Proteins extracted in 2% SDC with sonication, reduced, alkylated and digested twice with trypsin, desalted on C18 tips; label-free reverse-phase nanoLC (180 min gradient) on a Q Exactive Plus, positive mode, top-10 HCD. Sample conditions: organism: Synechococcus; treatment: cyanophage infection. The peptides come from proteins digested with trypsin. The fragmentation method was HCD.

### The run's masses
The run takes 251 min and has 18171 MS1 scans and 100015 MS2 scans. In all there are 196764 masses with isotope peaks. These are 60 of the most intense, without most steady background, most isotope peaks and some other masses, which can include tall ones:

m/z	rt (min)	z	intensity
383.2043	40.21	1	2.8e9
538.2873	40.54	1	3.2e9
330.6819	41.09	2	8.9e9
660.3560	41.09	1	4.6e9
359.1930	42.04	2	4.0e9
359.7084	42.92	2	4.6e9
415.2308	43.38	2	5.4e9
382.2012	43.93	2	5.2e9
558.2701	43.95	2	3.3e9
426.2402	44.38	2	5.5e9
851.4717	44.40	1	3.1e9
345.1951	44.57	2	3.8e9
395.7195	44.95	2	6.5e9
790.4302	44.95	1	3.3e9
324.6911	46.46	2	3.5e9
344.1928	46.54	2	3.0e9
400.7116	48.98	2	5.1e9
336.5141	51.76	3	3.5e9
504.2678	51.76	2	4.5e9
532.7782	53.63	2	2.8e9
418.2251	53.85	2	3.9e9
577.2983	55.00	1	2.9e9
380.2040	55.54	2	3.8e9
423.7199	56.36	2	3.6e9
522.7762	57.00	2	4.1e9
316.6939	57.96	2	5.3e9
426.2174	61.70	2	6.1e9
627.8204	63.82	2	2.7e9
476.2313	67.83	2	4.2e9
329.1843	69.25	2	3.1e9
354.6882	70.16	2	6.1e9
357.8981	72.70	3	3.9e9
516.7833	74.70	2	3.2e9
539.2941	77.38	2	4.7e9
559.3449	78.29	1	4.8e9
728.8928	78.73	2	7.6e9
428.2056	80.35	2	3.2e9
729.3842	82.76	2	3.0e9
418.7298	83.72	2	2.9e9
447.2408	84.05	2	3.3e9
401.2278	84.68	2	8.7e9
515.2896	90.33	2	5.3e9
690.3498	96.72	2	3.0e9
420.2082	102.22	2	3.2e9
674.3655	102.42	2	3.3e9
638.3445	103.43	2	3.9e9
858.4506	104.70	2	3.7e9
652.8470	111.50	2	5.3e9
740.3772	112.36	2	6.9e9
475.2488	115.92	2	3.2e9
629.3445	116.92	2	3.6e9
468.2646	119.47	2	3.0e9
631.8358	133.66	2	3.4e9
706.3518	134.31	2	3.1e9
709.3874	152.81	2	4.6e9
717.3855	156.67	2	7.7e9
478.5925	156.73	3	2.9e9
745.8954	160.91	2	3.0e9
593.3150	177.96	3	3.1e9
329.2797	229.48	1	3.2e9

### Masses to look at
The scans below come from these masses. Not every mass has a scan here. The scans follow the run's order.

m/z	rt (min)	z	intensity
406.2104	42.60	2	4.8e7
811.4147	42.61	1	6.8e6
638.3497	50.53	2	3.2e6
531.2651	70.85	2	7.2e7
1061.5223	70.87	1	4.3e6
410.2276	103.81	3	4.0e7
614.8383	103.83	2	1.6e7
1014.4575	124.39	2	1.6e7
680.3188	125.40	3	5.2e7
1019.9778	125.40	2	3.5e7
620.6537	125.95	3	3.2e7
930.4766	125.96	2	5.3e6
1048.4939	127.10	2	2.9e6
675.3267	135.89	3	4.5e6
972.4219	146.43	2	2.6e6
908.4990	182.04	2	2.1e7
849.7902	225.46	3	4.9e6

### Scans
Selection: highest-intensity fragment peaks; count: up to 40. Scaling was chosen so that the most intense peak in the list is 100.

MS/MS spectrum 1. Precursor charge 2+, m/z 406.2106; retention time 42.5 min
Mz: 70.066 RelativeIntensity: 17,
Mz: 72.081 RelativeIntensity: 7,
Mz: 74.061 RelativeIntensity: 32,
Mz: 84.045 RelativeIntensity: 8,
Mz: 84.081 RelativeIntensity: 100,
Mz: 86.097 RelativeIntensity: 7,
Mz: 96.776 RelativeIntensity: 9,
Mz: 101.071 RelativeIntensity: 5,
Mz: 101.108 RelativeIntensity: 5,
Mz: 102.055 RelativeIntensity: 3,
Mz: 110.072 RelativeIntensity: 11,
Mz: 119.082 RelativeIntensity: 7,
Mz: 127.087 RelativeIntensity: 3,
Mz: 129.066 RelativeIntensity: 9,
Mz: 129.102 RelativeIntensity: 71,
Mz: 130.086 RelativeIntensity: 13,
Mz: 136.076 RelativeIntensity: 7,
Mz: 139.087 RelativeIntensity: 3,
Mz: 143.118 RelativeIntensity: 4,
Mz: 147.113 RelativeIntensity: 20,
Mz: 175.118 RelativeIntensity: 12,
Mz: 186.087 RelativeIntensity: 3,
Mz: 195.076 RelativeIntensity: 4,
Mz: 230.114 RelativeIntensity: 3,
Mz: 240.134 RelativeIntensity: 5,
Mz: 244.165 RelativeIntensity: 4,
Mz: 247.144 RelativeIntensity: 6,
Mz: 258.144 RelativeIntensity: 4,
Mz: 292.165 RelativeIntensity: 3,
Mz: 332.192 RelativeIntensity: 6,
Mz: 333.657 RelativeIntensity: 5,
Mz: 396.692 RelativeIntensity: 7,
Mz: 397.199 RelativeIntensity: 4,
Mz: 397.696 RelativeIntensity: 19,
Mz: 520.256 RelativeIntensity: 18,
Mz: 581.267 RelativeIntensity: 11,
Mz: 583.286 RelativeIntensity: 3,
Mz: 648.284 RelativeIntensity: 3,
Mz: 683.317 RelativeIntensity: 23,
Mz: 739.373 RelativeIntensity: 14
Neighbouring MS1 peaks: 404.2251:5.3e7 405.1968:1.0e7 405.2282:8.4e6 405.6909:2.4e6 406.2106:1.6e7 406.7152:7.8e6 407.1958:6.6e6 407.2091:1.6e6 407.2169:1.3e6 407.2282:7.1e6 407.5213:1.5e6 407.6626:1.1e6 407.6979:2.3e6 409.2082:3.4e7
Peptide: KYGMGQK
Reliability: 99%
Fragment matches: 84.05 = Q-NH3 immonium, 84.08 = K-NH3 immonium, 101.07 = Q immonium, 101.11 = a1+, 129.10 = y1-H2O+, 130.09 = y1-NH3+, 136.08 = Y immonium, 147.11 = y1+, 258.14 = y2-NH3+, 292.17 = b2+, 332.19 = y3+, 397.70 = prec-NH3++, 520.26 = y5+, 648.28 = b6-NH3+, 683.32 = y6+

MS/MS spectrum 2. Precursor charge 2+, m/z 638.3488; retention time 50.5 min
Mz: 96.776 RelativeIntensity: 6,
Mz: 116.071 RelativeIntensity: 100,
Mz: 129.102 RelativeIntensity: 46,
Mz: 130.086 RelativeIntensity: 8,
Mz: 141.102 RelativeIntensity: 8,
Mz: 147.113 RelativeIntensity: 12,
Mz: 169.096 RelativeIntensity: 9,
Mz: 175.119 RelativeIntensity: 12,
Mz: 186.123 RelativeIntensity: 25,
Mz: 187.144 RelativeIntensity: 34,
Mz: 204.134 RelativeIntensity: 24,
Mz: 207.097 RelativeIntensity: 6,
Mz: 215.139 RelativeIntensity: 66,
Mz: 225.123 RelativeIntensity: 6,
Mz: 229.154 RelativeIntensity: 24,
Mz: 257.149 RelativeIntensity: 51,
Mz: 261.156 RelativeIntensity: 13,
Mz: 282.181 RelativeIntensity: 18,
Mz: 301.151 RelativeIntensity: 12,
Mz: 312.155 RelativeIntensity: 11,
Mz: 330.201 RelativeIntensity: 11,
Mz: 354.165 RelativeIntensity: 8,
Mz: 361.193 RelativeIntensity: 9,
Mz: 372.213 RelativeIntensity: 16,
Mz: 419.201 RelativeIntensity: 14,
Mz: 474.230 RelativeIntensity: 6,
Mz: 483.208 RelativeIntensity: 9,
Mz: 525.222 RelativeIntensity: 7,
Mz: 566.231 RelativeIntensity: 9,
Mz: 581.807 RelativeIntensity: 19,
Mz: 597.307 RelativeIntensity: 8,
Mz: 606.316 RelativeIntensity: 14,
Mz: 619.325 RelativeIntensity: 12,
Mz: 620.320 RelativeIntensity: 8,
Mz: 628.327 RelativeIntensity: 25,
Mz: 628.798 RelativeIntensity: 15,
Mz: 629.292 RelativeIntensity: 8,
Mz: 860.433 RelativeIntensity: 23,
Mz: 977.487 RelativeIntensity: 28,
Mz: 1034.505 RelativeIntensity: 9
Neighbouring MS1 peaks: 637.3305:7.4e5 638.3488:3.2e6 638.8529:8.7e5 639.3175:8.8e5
Peptide: LK[+57.0215]SENSGSLVGK
Reliability: 30%
Other candidates: [+57.0215]-LKSENSGSLVGK (confidence 5%)
These differ only in where the modification sits.
Fragment matches, taking the likeliest candidate: 129.10 = y1-H2O+, 130.09 = y1-NH3+, 147.11 = y1+, 186.12 = y2-H2O+, 204.13 = y2+, 282.18 = b2-NH3+, 372.21 = y8-H2O++, 581.81 = y11++, 977.49 = y10+

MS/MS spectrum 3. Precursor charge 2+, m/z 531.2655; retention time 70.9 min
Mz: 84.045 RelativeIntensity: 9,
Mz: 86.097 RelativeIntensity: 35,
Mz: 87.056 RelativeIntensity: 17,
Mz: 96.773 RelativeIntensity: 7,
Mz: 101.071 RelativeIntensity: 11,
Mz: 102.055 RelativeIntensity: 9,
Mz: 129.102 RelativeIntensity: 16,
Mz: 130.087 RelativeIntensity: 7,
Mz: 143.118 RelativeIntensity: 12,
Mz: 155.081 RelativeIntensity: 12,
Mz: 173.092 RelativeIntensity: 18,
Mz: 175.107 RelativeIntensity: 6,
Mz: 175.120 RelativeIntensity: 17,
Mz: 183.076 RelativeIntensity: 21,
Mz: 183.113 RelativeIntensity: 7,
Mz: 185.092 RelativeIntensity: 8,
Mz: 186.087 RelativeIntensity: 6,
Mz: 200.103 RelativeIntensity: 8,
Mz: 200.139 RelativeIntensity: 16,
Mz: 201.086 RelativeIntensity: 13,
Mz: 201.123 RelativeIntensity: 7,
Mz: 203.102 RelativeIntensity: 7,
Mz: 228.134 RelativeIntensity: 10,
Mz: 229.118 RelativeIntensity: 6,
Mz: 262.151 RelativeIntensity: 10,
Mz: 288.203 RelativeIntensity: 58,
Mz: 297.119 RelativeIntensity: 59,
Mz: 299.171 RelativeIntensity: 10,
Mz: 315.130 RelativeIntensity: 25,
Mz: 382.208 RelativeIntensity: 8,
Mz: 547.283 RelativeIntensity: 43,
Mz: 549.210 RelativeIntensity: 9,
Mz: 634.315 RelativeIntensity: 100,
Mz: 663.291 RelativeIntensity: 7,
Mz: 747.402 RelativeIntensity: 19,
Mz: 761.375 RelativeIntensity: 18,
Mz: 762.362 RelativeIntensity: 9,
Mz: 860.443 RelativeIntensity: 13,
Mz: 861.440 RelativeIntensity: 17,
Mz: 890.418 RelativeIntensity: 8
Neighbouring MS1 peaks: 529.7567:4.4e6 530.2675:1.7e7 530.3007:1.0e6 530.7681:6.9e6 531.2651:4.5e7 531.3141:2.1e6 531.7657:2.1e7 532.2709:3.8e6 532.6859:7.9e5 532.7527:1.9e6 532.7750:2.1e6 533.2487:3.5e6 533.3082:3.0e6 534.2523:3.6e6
Peptide: EANLSGSDLR
Reliability: 99%
Fragment matches: 84.05 = E-H2O immonium, 86.10 = L/I immonium, 87.06 = N immonium, 102.06 = a1+, 173.09 = a2+, 175.12 = y1+, 183.08 = b2-H2O+, 183.11 = internal LS-H2O, 186.09 = internal AN, 200.14 = internal NL-CO, 201.09 = b2+, 201.12 = internal LS, 228.13 = internal NL, 229.12 = internal DL, 288.20 = y2+, 297.12 = b3-H2O+, 299.17 = internal ANL, 315.13 = b3+, 547.28 = y5+, 634.32 = y6+, 747.40 = y7+, 861.44 = y8+

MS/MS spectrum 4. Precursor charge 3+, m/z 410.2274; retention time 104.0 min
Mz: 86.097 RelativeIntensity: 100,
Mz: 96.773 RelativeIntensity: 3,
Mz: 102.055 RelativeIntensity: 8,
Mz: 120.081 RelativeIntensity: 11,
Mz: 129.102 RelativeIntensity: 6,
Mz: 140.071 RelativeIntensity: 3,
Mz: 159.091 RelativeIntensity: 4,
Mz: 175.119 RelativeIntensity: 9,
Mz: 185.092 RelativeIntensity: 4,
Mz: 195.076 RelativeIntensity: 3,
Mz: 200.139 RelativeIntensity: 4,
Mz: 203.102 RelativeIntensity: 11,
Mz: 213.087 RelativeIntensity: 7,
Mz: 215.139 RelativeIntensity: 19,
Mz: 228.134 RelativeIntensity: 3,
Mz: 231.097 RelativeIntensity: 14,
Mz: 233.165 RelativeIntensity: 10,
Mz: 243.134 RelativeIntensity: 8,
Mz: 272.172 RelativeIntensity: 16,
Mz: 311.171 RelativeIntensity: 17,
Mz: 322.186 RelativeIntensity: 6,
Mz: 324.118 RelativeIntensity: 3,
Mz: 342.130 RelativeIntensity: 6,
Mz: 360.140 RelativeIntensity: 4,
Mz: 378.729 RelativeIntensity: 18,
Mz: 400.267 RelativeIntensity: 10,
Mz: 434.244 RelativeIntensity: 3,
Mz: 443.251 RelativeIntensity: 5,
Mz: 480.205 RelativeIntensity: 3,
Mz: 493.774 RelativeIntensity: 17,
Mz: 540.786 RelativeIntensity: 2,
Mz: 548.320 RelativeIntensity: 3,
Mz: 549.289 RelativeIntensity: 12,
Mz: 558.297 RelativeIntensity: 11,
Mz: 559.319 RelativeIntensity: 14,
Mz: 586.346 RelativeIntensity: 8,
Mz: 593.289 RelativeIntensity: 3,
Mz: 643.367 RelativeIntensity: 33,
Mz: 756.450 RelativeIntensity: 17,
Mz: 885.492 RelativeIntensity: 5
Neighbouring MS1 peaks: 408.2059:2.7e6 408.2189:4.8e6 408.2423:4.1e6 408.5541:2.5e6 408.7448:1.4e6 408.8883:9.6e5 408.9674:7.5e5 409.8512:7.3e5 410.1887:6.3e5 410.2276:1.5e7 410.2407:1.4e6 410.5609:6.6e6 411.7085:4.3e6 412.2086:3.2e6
Peptide: IETELGWKPR
Reliability: 99%
Fragment matches: 86.10 = L/I immonium, 102.06 = E immonium, 159.09 = W immonium, 175.12 = y1+, 203.10 = internal ET-CO, 213.09 = internal ET-H2O, 215.14 = a2+, 231.10 = internal ET, 243.13 = b2+, 272.17 = y2+, 322.19 = y5++, 342.13 = internal ETE-H2O, 360.14 = internal ETE, 378.73 = y6++, 400.27 = y3+, 434.24 = y7-H2O++, 443.25 = y7++, 493.77 = y8++, 549.29 = y9-H2O++, 558.30 = y9++, 586.35 = y4+, 643.37 = y5+, 756.45 = y6+, 885.49 = y7+

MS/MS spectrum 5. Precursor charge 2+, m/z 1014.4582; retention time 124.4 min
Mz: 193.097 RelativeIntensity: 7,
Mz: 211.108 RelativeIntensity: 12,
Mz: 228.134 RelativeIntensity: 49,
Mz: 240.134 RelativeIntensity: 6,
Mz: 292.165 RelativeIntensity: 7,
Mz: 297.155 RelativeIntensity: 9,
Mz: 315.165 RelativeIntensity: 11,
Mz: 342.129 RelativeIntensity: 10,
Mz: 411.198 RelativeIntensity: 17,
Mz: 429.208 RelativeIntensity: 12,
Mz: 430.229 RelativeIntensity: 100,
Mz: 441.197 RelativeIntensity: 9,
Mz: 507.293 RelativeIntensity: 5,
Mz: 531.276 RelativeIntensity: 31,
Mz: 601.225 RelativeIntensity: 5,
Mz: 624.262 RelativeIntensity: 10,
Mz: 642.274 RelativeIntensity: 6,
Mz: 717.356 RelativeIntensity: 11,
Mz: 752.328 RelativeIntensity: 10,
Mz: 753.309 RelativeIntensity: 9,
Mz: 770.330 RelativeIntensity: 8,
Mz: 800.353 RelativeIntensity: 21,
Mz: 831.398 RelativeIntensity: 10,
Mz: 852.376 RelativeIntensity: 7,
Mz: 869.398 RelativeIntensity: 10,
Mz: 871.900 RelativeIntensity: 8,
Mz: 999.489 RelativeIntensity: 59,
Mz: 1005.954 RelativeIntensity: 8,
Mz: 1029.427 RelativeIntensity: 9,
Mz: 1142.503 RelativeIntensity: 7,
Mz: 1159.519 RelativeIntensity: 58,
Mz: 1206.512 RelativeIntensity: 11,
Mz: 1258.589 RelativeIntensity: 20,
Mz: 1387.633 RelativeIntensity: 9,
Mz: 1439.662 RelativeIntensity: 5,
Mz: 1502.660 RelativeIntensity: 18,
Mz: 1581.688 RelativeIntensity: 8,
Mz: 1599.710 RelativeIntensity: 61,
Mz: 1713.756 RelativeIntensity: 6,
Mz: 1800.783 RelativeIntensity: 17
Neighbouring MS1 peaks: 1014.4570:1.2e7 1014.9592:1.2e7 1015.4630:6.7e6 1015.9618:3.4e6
Peptide: VQSNPDEVC[+57.0215]PANWTPGEK
Reliability: 99%
Fragment matches: 211.11 = b2-NH3+, 228.13 = b2+, 297.16 = b3-H2O+, 315.17 = b3+, 342.13 = internal PDE, 411.20 = b4-H2O+, 429.21 = b4+, 430.23 = y4+, 441.20 = internal PDEV, 531.28 = y5+, 601.23 = internal PDEVC[+57.0215], 624.26 = b6-NH3+, 717.36 = y6+, 753.31 = b7-NH3+, 770.33 = b7+, 800.35 = y14++, 831.40 = y7+, 852.38 = b8-NH3+, 869.40 = b8+, 999.49 = y9+, 1005.95 = prec-NH3++, 1029.43 = b9+, 1159.52 = y10+, 1258.59 = y11+, 1387.63 = y12+, 1502.66 = y13+, 1599.71 = y14+, 1713.76 = y15+, 1800.78 = y16+

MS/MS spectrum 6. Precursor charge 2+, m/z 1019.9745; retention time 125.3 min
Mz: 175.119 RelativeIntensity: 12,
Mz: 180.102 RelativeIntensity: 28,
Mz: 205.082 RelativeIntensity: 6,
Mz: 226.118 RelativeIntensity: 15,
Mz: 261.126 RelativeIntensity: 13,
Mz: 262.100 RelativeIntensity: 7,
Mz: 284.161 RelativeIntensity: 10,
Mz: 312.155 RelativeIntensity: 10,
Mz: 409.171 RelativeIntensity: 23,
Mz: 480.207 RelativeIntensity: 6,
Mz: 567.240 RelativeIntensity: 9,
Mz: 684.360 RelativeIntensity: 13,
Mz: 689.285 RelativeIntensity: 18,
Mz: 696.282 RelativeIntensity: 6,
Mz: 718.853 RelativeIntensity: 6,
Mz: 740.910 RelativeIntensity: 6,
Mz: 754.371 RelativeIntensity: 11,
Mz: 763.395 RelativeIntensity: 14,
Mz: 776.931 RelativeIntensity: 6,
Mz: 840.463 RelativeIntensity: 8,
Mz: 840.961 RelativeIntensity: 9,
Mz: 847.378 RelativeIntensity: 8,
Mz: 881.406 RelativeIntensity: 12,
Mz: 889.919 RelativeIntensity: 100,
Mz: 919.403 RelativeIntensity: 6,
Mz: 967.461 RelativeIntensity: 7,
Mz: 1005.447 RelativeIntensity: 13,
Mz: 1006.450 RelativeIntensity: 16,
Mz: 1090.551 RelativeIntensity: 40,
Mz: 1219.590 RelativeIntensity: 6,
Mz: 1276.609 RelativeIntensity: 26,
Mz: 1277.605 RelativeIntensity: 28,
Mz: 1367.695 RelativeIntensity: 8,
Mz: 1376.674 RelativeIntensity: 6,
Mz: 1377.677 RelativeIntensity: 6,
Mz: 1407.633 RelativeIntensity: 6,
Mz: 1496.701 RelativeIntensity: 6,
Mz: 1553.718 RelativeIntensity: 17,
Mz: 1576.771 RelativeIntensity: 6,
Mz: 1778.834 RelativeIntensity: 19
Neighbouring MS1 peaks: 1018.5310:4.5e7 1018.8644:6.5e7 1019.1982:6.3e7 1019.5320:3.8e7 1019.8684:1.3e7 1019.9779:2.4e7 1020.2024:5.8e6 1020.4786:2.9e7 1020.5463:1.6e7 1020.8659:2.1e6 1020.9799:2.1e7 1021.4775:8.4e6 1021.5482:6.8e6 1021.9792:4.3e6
Peptide: LM[+15.9949]PQGGYGEPTEGGFNQIK
Reliability: 90%
Fragment matches: 226.12 = internal PQ, 261.13 = b2+, 881.41 = y17-NH3++, 889.92 = y17++, 1090.55 = y10+, 1219.59 = y11+, 1276.61 = y12+, 1277.61 = y12+ isotope, 1496.70 = y14+, 1553.72 = y15+, 1778.83 = y17+

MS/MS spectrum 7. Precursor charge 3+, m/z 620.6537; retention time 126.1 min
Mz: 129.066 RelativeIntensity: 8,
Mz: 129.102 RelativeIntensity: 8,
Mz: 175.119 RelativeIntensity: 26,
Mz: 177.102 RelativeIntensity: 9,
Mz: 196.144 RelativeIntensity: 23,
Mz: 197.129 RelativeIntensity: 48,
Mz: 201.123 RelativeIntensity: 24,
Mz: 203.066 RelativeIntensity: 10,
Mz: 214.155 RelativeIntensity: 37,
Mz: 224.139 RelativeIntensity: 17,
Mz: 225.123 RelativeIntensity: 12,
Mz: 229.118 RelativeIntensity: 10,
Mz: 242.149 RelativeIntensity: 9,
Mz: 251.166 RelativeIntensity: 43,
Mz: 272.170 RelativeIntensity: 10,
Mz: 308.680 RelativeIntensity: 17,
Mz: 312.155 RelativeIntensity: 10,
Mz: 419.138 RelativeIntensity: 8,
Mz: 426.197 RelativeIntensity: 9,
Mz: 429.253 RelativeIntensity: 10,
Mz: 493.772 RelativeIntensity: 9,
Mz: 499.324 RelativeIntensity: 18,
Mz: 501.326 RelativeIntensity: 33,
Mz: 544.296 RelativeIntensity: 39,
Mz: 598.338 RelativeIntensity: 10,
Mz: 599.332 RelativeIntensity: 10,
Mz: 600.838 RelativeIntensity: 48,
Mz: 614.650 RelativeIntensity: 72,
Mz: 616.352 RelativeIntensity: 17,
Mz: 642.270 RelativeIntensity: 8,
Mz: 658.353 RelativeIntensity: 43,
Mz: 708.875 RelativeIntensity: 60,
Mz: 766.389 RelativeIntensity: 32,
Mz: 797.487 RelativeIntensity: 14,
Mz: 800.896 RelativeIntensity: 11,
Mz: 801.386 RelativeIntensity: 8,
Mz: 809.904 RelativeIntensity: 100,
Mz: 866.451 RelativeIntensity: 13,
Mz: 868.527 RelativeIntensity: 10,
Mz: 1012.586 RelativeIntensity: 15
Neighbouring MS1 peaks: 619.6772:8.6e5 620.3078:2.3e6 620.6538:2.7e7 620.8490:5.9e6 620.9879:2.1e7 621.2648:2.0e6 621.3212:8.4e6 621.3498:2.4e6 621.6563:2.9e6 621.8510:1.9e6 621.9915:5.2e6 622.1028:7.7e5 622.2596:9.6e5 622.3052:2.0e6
Peptide: QLSDTDITEQIN[+0.9840]GLRR
Reliability: 99%
Fragment matches: 175.12 = y1+, 201.12 = internal LS, 203.07 = internal SD, 214.16 = a2+, 224.14 = b2-H2O+, 225.12 = b2-NH3+, 229.12 = internal DI, 242.15 = b2+, 251.17 = y4++, 308.68 = y5++, 312.16 = b3-NH3+, 419.14 = internal SDTD, 426.20 = b4-H2O+, 429.25 = y7++, 493.77 = y8++, 501.33 = y4+, 544.30 = y9++, 599.33 = y5-NH3+, 600.84 = y10++, 614.65 = prec-H2O+++, 616.35 = y5+, 642.27 = b6-H2O+, 658.35 = y11++, 708.88 = y12++, 766.39 = y13++, 800.90 = y14-H2O++, 801.39 = y14-NH3++, 809.90 = y14++, 866.45 = y15++

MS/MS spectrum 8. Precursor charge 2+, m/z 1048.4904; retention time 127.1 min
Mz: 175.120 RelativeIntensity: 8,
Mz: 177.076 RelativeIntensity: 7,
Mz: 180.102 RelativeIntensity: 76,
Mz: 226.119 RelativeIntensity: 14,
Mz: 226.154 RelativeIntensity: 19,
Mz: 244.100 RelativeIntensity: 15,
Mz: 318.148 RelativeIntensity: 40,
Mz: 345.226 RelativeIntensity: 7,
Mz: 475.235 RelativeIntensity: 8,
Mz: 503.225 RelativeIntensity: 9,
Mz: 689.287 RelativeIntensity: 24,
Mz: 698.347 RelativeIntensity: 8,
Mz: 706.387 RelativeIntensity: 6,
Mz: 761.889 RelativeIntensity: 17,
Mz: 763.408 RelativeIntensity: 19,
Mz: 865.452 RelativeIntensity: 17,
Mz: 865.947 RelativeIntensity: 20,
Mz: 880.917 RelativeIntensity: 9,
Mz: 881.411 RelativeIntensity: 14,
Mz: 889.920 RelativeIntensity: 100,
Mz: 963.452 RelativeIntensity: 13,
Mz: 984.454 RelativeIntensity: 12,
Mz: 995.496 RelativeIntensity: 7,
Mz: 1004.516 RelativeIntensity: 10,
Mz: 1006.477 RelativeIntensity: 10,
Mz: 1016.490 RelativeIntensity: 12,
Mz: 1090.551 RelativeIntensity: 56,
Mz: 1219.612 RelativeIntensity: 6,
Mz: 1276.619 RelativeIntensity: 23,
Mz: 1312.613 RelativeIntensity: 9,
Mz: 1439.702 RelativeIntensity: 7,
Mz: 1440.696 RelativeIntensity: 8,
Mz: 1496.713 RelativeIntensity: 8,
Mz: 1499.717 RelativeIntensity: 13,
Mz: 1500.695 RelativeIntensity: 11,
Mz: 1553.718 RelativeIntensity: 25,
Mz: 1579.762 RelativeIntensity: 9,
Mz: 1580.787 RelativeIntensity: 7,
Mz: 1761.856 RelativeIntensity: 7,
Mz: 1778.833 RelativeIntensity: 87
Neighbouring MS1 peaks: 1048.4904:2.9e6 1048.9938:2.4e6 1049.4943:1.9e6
Relative to scan 6, the neutral mass is about 57.03 Da heavier. Shared peaks include that scan's y10+, y12+, y14+, y15+, y17+ and y17++.
Peptide: [+57.0215]-LM[+15.9949]PQGGYGEPTEGGFNQIK
Reliability: 80%
Fragment matches: 226.12 = internal PQ, 318.15 = b2+, 503.23 = internal PQGGY, 706.39 = y6+, 763.41 = y7+, 880.92 = y17-H2O++, 881.41 = y17-NH3++, 889.92 = y17++, 1016.49 = prec-CH4SO++, 1090.55 = y10+, 1276.62 = y12+, 1496.71 = y14+, 1553.72 = y15+, 1778.83 = y17+

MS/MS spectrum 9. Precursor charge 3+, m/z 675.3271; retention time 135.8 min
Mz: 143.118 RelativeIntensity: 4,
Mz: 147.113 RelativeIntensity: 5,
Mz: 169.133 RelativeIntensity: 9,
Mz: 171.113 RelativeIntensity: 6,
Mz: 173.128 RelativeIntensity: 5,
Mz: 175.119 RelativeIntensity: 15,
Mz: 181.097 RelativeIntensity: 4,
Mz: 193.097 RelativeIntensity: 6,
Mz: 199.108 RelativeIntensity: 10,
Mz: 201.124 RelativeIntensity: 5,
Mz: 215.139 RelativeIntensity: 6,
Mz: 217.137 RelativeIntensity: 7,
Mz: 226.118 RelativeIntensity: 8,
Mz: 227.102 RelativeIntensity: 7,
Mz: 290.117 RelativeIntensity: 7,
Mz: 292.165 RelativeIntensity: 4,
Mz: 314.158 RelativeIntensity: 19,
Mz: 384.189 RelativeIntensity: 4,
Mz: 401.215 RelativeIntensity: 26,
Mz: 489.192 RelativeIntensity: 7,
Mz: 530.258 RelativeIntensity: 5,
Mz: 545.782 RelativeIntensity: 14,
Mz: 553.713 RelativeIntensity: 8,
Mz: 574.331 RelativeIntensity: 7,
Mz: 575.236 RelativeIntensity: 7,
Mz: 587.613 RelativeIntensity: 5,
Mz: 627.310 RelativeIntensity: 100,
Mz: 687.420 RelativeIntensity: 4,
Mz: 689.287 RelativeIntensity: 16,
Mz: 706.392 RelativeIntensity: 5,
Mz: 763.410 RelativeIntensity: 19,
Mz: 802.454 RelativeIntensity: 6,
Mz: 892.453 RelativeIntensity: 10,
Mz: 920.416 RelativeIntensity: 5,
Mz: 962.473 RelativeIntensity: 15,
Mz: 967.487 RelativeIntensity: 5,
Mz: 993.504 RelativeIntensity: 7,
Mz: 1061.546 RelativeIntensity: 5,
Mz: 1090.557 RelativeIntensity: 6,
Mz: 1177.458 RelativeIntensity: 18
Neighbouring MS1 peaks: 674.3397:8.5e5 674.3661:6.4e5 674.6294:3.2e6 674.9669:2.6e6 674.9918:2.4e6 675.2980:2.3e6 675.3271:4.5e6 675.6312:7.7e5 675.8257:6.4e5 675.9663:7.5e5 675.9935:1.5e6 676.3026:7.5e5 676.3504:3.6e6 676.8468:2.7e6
Peptide: LMPQGGYGEPTEGGFNQIK isolated at M+1
Reliability: 90%
Fragment matches: 147.11 = y1+, 217.14 = a2+, 545.78 = y10++, 706.39 = y6+, 763.41 = y7+, 892.45 = y8+, 993.50 = y9+, 1090.56 = y10+

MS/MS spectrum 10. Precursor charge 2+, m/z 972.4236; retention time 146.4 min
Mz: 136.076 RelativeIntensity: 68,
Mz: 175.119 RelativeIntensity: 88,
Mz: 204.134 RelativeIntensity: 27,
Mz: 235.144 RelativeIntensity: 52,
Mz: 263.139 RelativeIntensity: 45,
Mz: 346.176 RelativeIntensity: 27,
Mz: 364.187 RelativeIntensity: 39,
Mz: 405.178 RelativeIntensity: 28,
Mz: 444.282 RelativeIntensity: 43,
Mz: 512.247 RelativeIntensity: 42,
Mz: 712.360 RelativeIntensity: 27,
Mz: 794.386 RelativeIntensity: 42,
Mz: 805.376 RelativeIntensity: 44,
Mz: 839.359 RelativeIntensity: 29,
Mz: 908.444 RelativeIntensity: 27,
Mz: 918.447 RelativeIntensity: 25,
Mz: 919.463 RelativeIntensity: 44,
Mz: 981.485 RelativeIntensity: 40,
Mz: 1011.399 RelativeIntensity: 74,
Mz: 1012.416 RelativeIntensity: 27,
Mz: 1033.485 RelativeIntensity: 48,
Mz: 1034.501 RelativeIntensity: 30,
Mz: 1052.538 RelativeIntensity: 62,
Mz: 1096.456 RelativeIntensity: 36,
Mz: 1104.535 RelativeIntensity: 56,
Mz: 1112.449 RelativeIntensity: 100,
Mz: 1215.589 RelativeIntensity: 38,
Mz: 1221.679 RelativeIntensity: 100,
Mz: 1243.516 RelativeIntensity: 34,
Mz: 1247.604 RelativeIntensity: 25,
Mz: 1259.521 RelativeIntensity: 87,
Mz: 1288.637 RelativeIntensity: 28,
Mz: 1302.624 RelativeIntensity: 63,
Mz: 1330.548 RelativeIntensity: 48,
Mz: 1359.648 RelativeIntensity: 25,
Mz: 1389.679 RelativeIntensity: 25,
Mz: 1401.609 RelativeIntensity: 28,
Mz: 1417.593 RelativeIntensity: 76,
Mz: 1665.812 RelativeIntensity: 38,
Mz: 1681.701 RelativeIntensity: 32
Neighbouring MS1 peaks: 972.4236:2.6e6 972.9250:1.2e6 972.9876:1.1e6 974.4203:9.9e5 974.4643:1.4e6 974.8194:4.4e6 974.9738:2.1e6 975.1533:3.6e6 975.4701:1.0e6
Peptide: YVTYSAFTGDASVM[+31.9898]EDR
Reliability: 85%
Fragment matches: 136.08 = Y immonium, 175.12 = y1+, 235.14 = a2+, 263.14 = b2+, 346.18 = b3-H2O+, 364.19 = b3+, 839.36 = y7+, 1011.40 = y9+, 1112.45 = y10+, 1259.52 = y11+, 1330.55 = y12+, 1417.59 = y13+, 1681.70 = y15+

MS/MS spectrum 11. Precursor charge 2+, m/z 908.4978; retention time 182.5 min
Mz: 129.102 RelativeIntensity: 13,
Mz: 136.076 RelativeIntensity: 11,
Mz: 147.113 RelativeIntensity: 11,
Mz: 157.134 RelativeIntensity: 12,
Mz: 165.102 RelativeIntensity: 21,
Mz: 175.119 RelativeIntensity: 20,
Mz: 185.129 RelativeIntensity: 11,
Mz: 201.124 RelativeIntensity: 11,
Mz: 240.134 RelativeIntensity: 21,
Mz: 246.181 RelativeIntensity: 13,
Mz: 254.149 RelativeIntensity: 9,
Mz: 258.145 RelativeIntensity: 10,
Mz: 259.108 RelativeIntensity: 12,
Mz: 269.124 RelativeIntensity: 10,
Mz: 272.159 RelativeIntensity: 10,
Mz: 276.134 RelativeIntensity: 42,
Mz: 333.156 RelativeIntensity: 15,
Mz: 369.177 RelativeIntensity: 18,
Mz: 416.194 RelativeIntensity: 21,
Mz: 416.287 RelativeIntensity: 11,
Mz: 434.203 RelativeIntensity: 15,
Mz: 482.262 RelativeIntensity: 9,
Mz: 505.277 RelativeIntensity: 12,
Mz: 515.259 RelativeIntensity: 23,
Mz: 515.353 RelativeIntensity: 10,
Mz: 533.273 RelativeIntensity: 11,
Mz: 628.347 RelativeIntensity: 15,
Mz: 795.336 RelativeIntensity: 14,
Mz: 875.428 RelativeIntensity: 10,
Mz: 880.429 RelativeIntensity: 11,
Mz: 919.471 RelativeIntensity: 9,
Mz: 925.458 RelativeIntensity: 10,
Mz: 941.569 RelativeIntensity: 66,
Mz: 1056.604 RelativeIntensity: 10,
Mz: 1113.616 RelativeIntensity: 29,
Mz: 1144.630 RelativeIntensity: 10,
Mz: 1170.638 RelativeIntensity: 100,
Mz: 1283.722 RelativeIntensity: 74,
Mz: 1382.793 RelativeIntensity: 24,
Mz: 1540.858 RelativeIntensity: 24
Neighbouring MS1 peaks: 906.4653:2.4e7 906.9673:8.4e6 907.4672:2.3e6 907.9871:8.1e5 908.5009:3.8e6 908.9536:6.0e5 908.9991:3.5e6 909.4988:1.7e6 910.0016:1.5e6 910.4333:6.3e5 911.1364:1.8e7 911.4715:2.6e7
Peptide: FQGTVLGGDPLTDVAVVK
Reliability: 99%
Fragment matches: 129.10 = y1-H2O+, 147.11 = y1+, 201.12 = internal TV, 240.13 = internal GTV-H2O, 246.18 = y2+, 258.15 = internal GTV, 259.11 = b2-NH3+, 276.13 = b2+, 333.16 = b3+, 416.19 = b4-H2O+, 416.29 = y4+, 434.20 = b4+, 505.28 = a5+, 515.26 = b5-H2O+, 515.35 = y5+, 533.27 = b5+, 628.35 = b6-H2O+, 875.43 = b9+, 941.57 = y9+, 1113.62 = y11+, 1170.64 = y12+, 1283.72 = y13+, 1382.79 = y14+, 1540.86 = y16+

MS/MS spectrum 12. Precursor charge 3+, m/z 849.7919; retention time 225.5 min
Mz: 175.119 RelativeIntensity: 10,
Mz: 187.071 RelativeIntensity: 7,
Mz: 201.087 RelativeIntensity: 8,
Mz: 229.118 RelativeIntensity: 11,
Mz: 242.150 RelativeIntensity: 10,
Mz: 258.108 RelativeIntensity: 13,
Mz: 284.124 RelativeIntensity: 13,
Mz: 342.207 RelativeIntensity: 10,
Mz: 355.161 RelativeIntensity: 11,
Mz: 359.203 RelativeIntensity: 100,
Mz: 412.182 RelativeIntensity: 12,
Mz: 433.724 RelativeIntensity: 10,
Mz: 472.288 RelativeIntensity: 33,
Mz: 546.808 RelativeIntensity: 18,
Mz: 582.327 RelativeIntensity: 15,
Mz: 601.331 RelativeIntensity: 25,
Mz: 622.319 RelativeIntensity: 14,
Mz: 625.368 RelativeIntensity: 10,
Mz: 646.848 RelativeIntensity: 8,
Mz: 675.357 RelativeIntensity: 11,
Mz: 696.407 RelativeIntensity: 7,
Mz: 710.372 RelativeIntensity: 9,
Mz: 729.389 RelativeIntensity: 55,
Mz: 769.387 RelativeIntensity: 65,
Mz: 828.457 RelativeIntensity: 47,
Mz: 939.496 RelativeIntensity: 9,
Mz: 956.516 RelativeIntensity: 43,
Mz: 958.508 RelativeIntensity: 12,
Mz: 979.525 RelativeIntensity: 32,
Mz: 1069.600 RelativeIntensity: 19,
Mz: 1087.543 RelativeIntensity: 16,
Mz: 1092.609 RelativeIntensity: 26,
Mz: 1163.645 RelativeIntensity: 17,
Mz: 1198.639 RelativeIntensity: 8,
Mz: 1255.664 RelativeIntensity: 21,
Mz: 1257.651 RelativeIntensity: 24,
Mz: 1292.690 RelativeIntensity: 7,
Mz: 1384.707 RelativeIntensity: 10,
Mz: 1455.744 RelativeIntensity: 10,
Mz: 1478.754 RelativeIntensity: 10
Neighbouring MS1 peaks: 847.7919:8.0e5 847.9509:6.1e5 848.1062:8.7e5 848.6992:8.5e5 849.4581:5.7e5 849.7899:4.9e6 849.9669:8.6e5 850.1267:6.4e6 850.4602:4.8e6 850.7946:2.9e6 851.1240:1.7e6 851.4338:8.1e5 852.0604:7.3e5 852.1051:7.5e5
Peptide: DPAAGPLFPLLAEGELQVQELPSR
Reliability: 80%
Other candidates: PDAAGPLFPLLAEGELQVQELPSR (confidence 5%)
These differ by one swap of neighbours.
Fragment matches, taking the likeliest candidate: 175.12 = y1+, 187.07 = internal EG, 201.09 = internal AE, 242.15 = internal LQ, 258.11 = internal QE, 284.12 = b3+, 355.16 = b4+, 359.20 = y3+, 412.18 = b5+, 472.29 = y4+, 601.33 = y5+, 622.32 = b7+, 729.39 = y6+, 769.39 = b8+, 828.46 = y7+, 939.50 = y8-NH3+, 956.52 = y8+, 979.53 = b10+, 1069.60 = y9+, 1092.61 = b11+, 1163.65 = b12+, 1198.64 = y10+, 1255.66 = y11+, 1292.69 = b13+, 1384.71 = y12+, 1455.74 = y13+, 1478.75 = b15+

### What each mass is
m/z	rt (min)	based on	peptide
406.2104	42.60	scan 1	KYGMGQK
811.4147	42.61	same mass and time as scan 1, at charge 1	KYGMGQK
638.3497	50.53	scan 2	LK[+57.0215]SENSGSLVGK (only a guess)
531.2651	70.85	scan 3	EANLSGSDLR
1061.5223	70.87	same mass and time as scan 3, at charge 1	EANLSGSDLR
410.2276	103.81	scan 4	IETELGWKPR
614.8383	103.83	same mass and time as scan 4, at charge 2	IETELGWKPR
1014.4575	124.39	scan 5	VQSNPDEVC[+57.0215]PANWTPGEK
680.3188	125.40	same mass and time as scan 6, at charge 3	LM[+15.9949]PQGGYGEPTEGGFNQIK
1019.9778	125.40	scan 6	LM[+15.9949]PQGGYGEPTEGGFNQIK
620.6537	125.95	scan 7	QLSDTDITEQIN[+0.9840]GLRR
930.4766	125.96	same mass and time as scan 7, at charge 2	QLSDTDITEQIN[+0.9840]GLRR
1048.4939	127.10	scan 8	[+57.0215]-LM[+15.9949]PQGGYGEPTEGGFNQIK (uncertain)
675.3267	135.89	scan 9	LMPQGGYGEPTEGGFNQIK isolated at M+1
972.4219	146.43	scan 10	YVTYSAFTGDASVM[+31.9898]EDR
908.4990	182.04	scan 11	FQGTVLGGDPLTDVAVVK
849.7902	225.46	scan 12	DPAAGPLFPLLAEGELQVQELPSR (uncertain)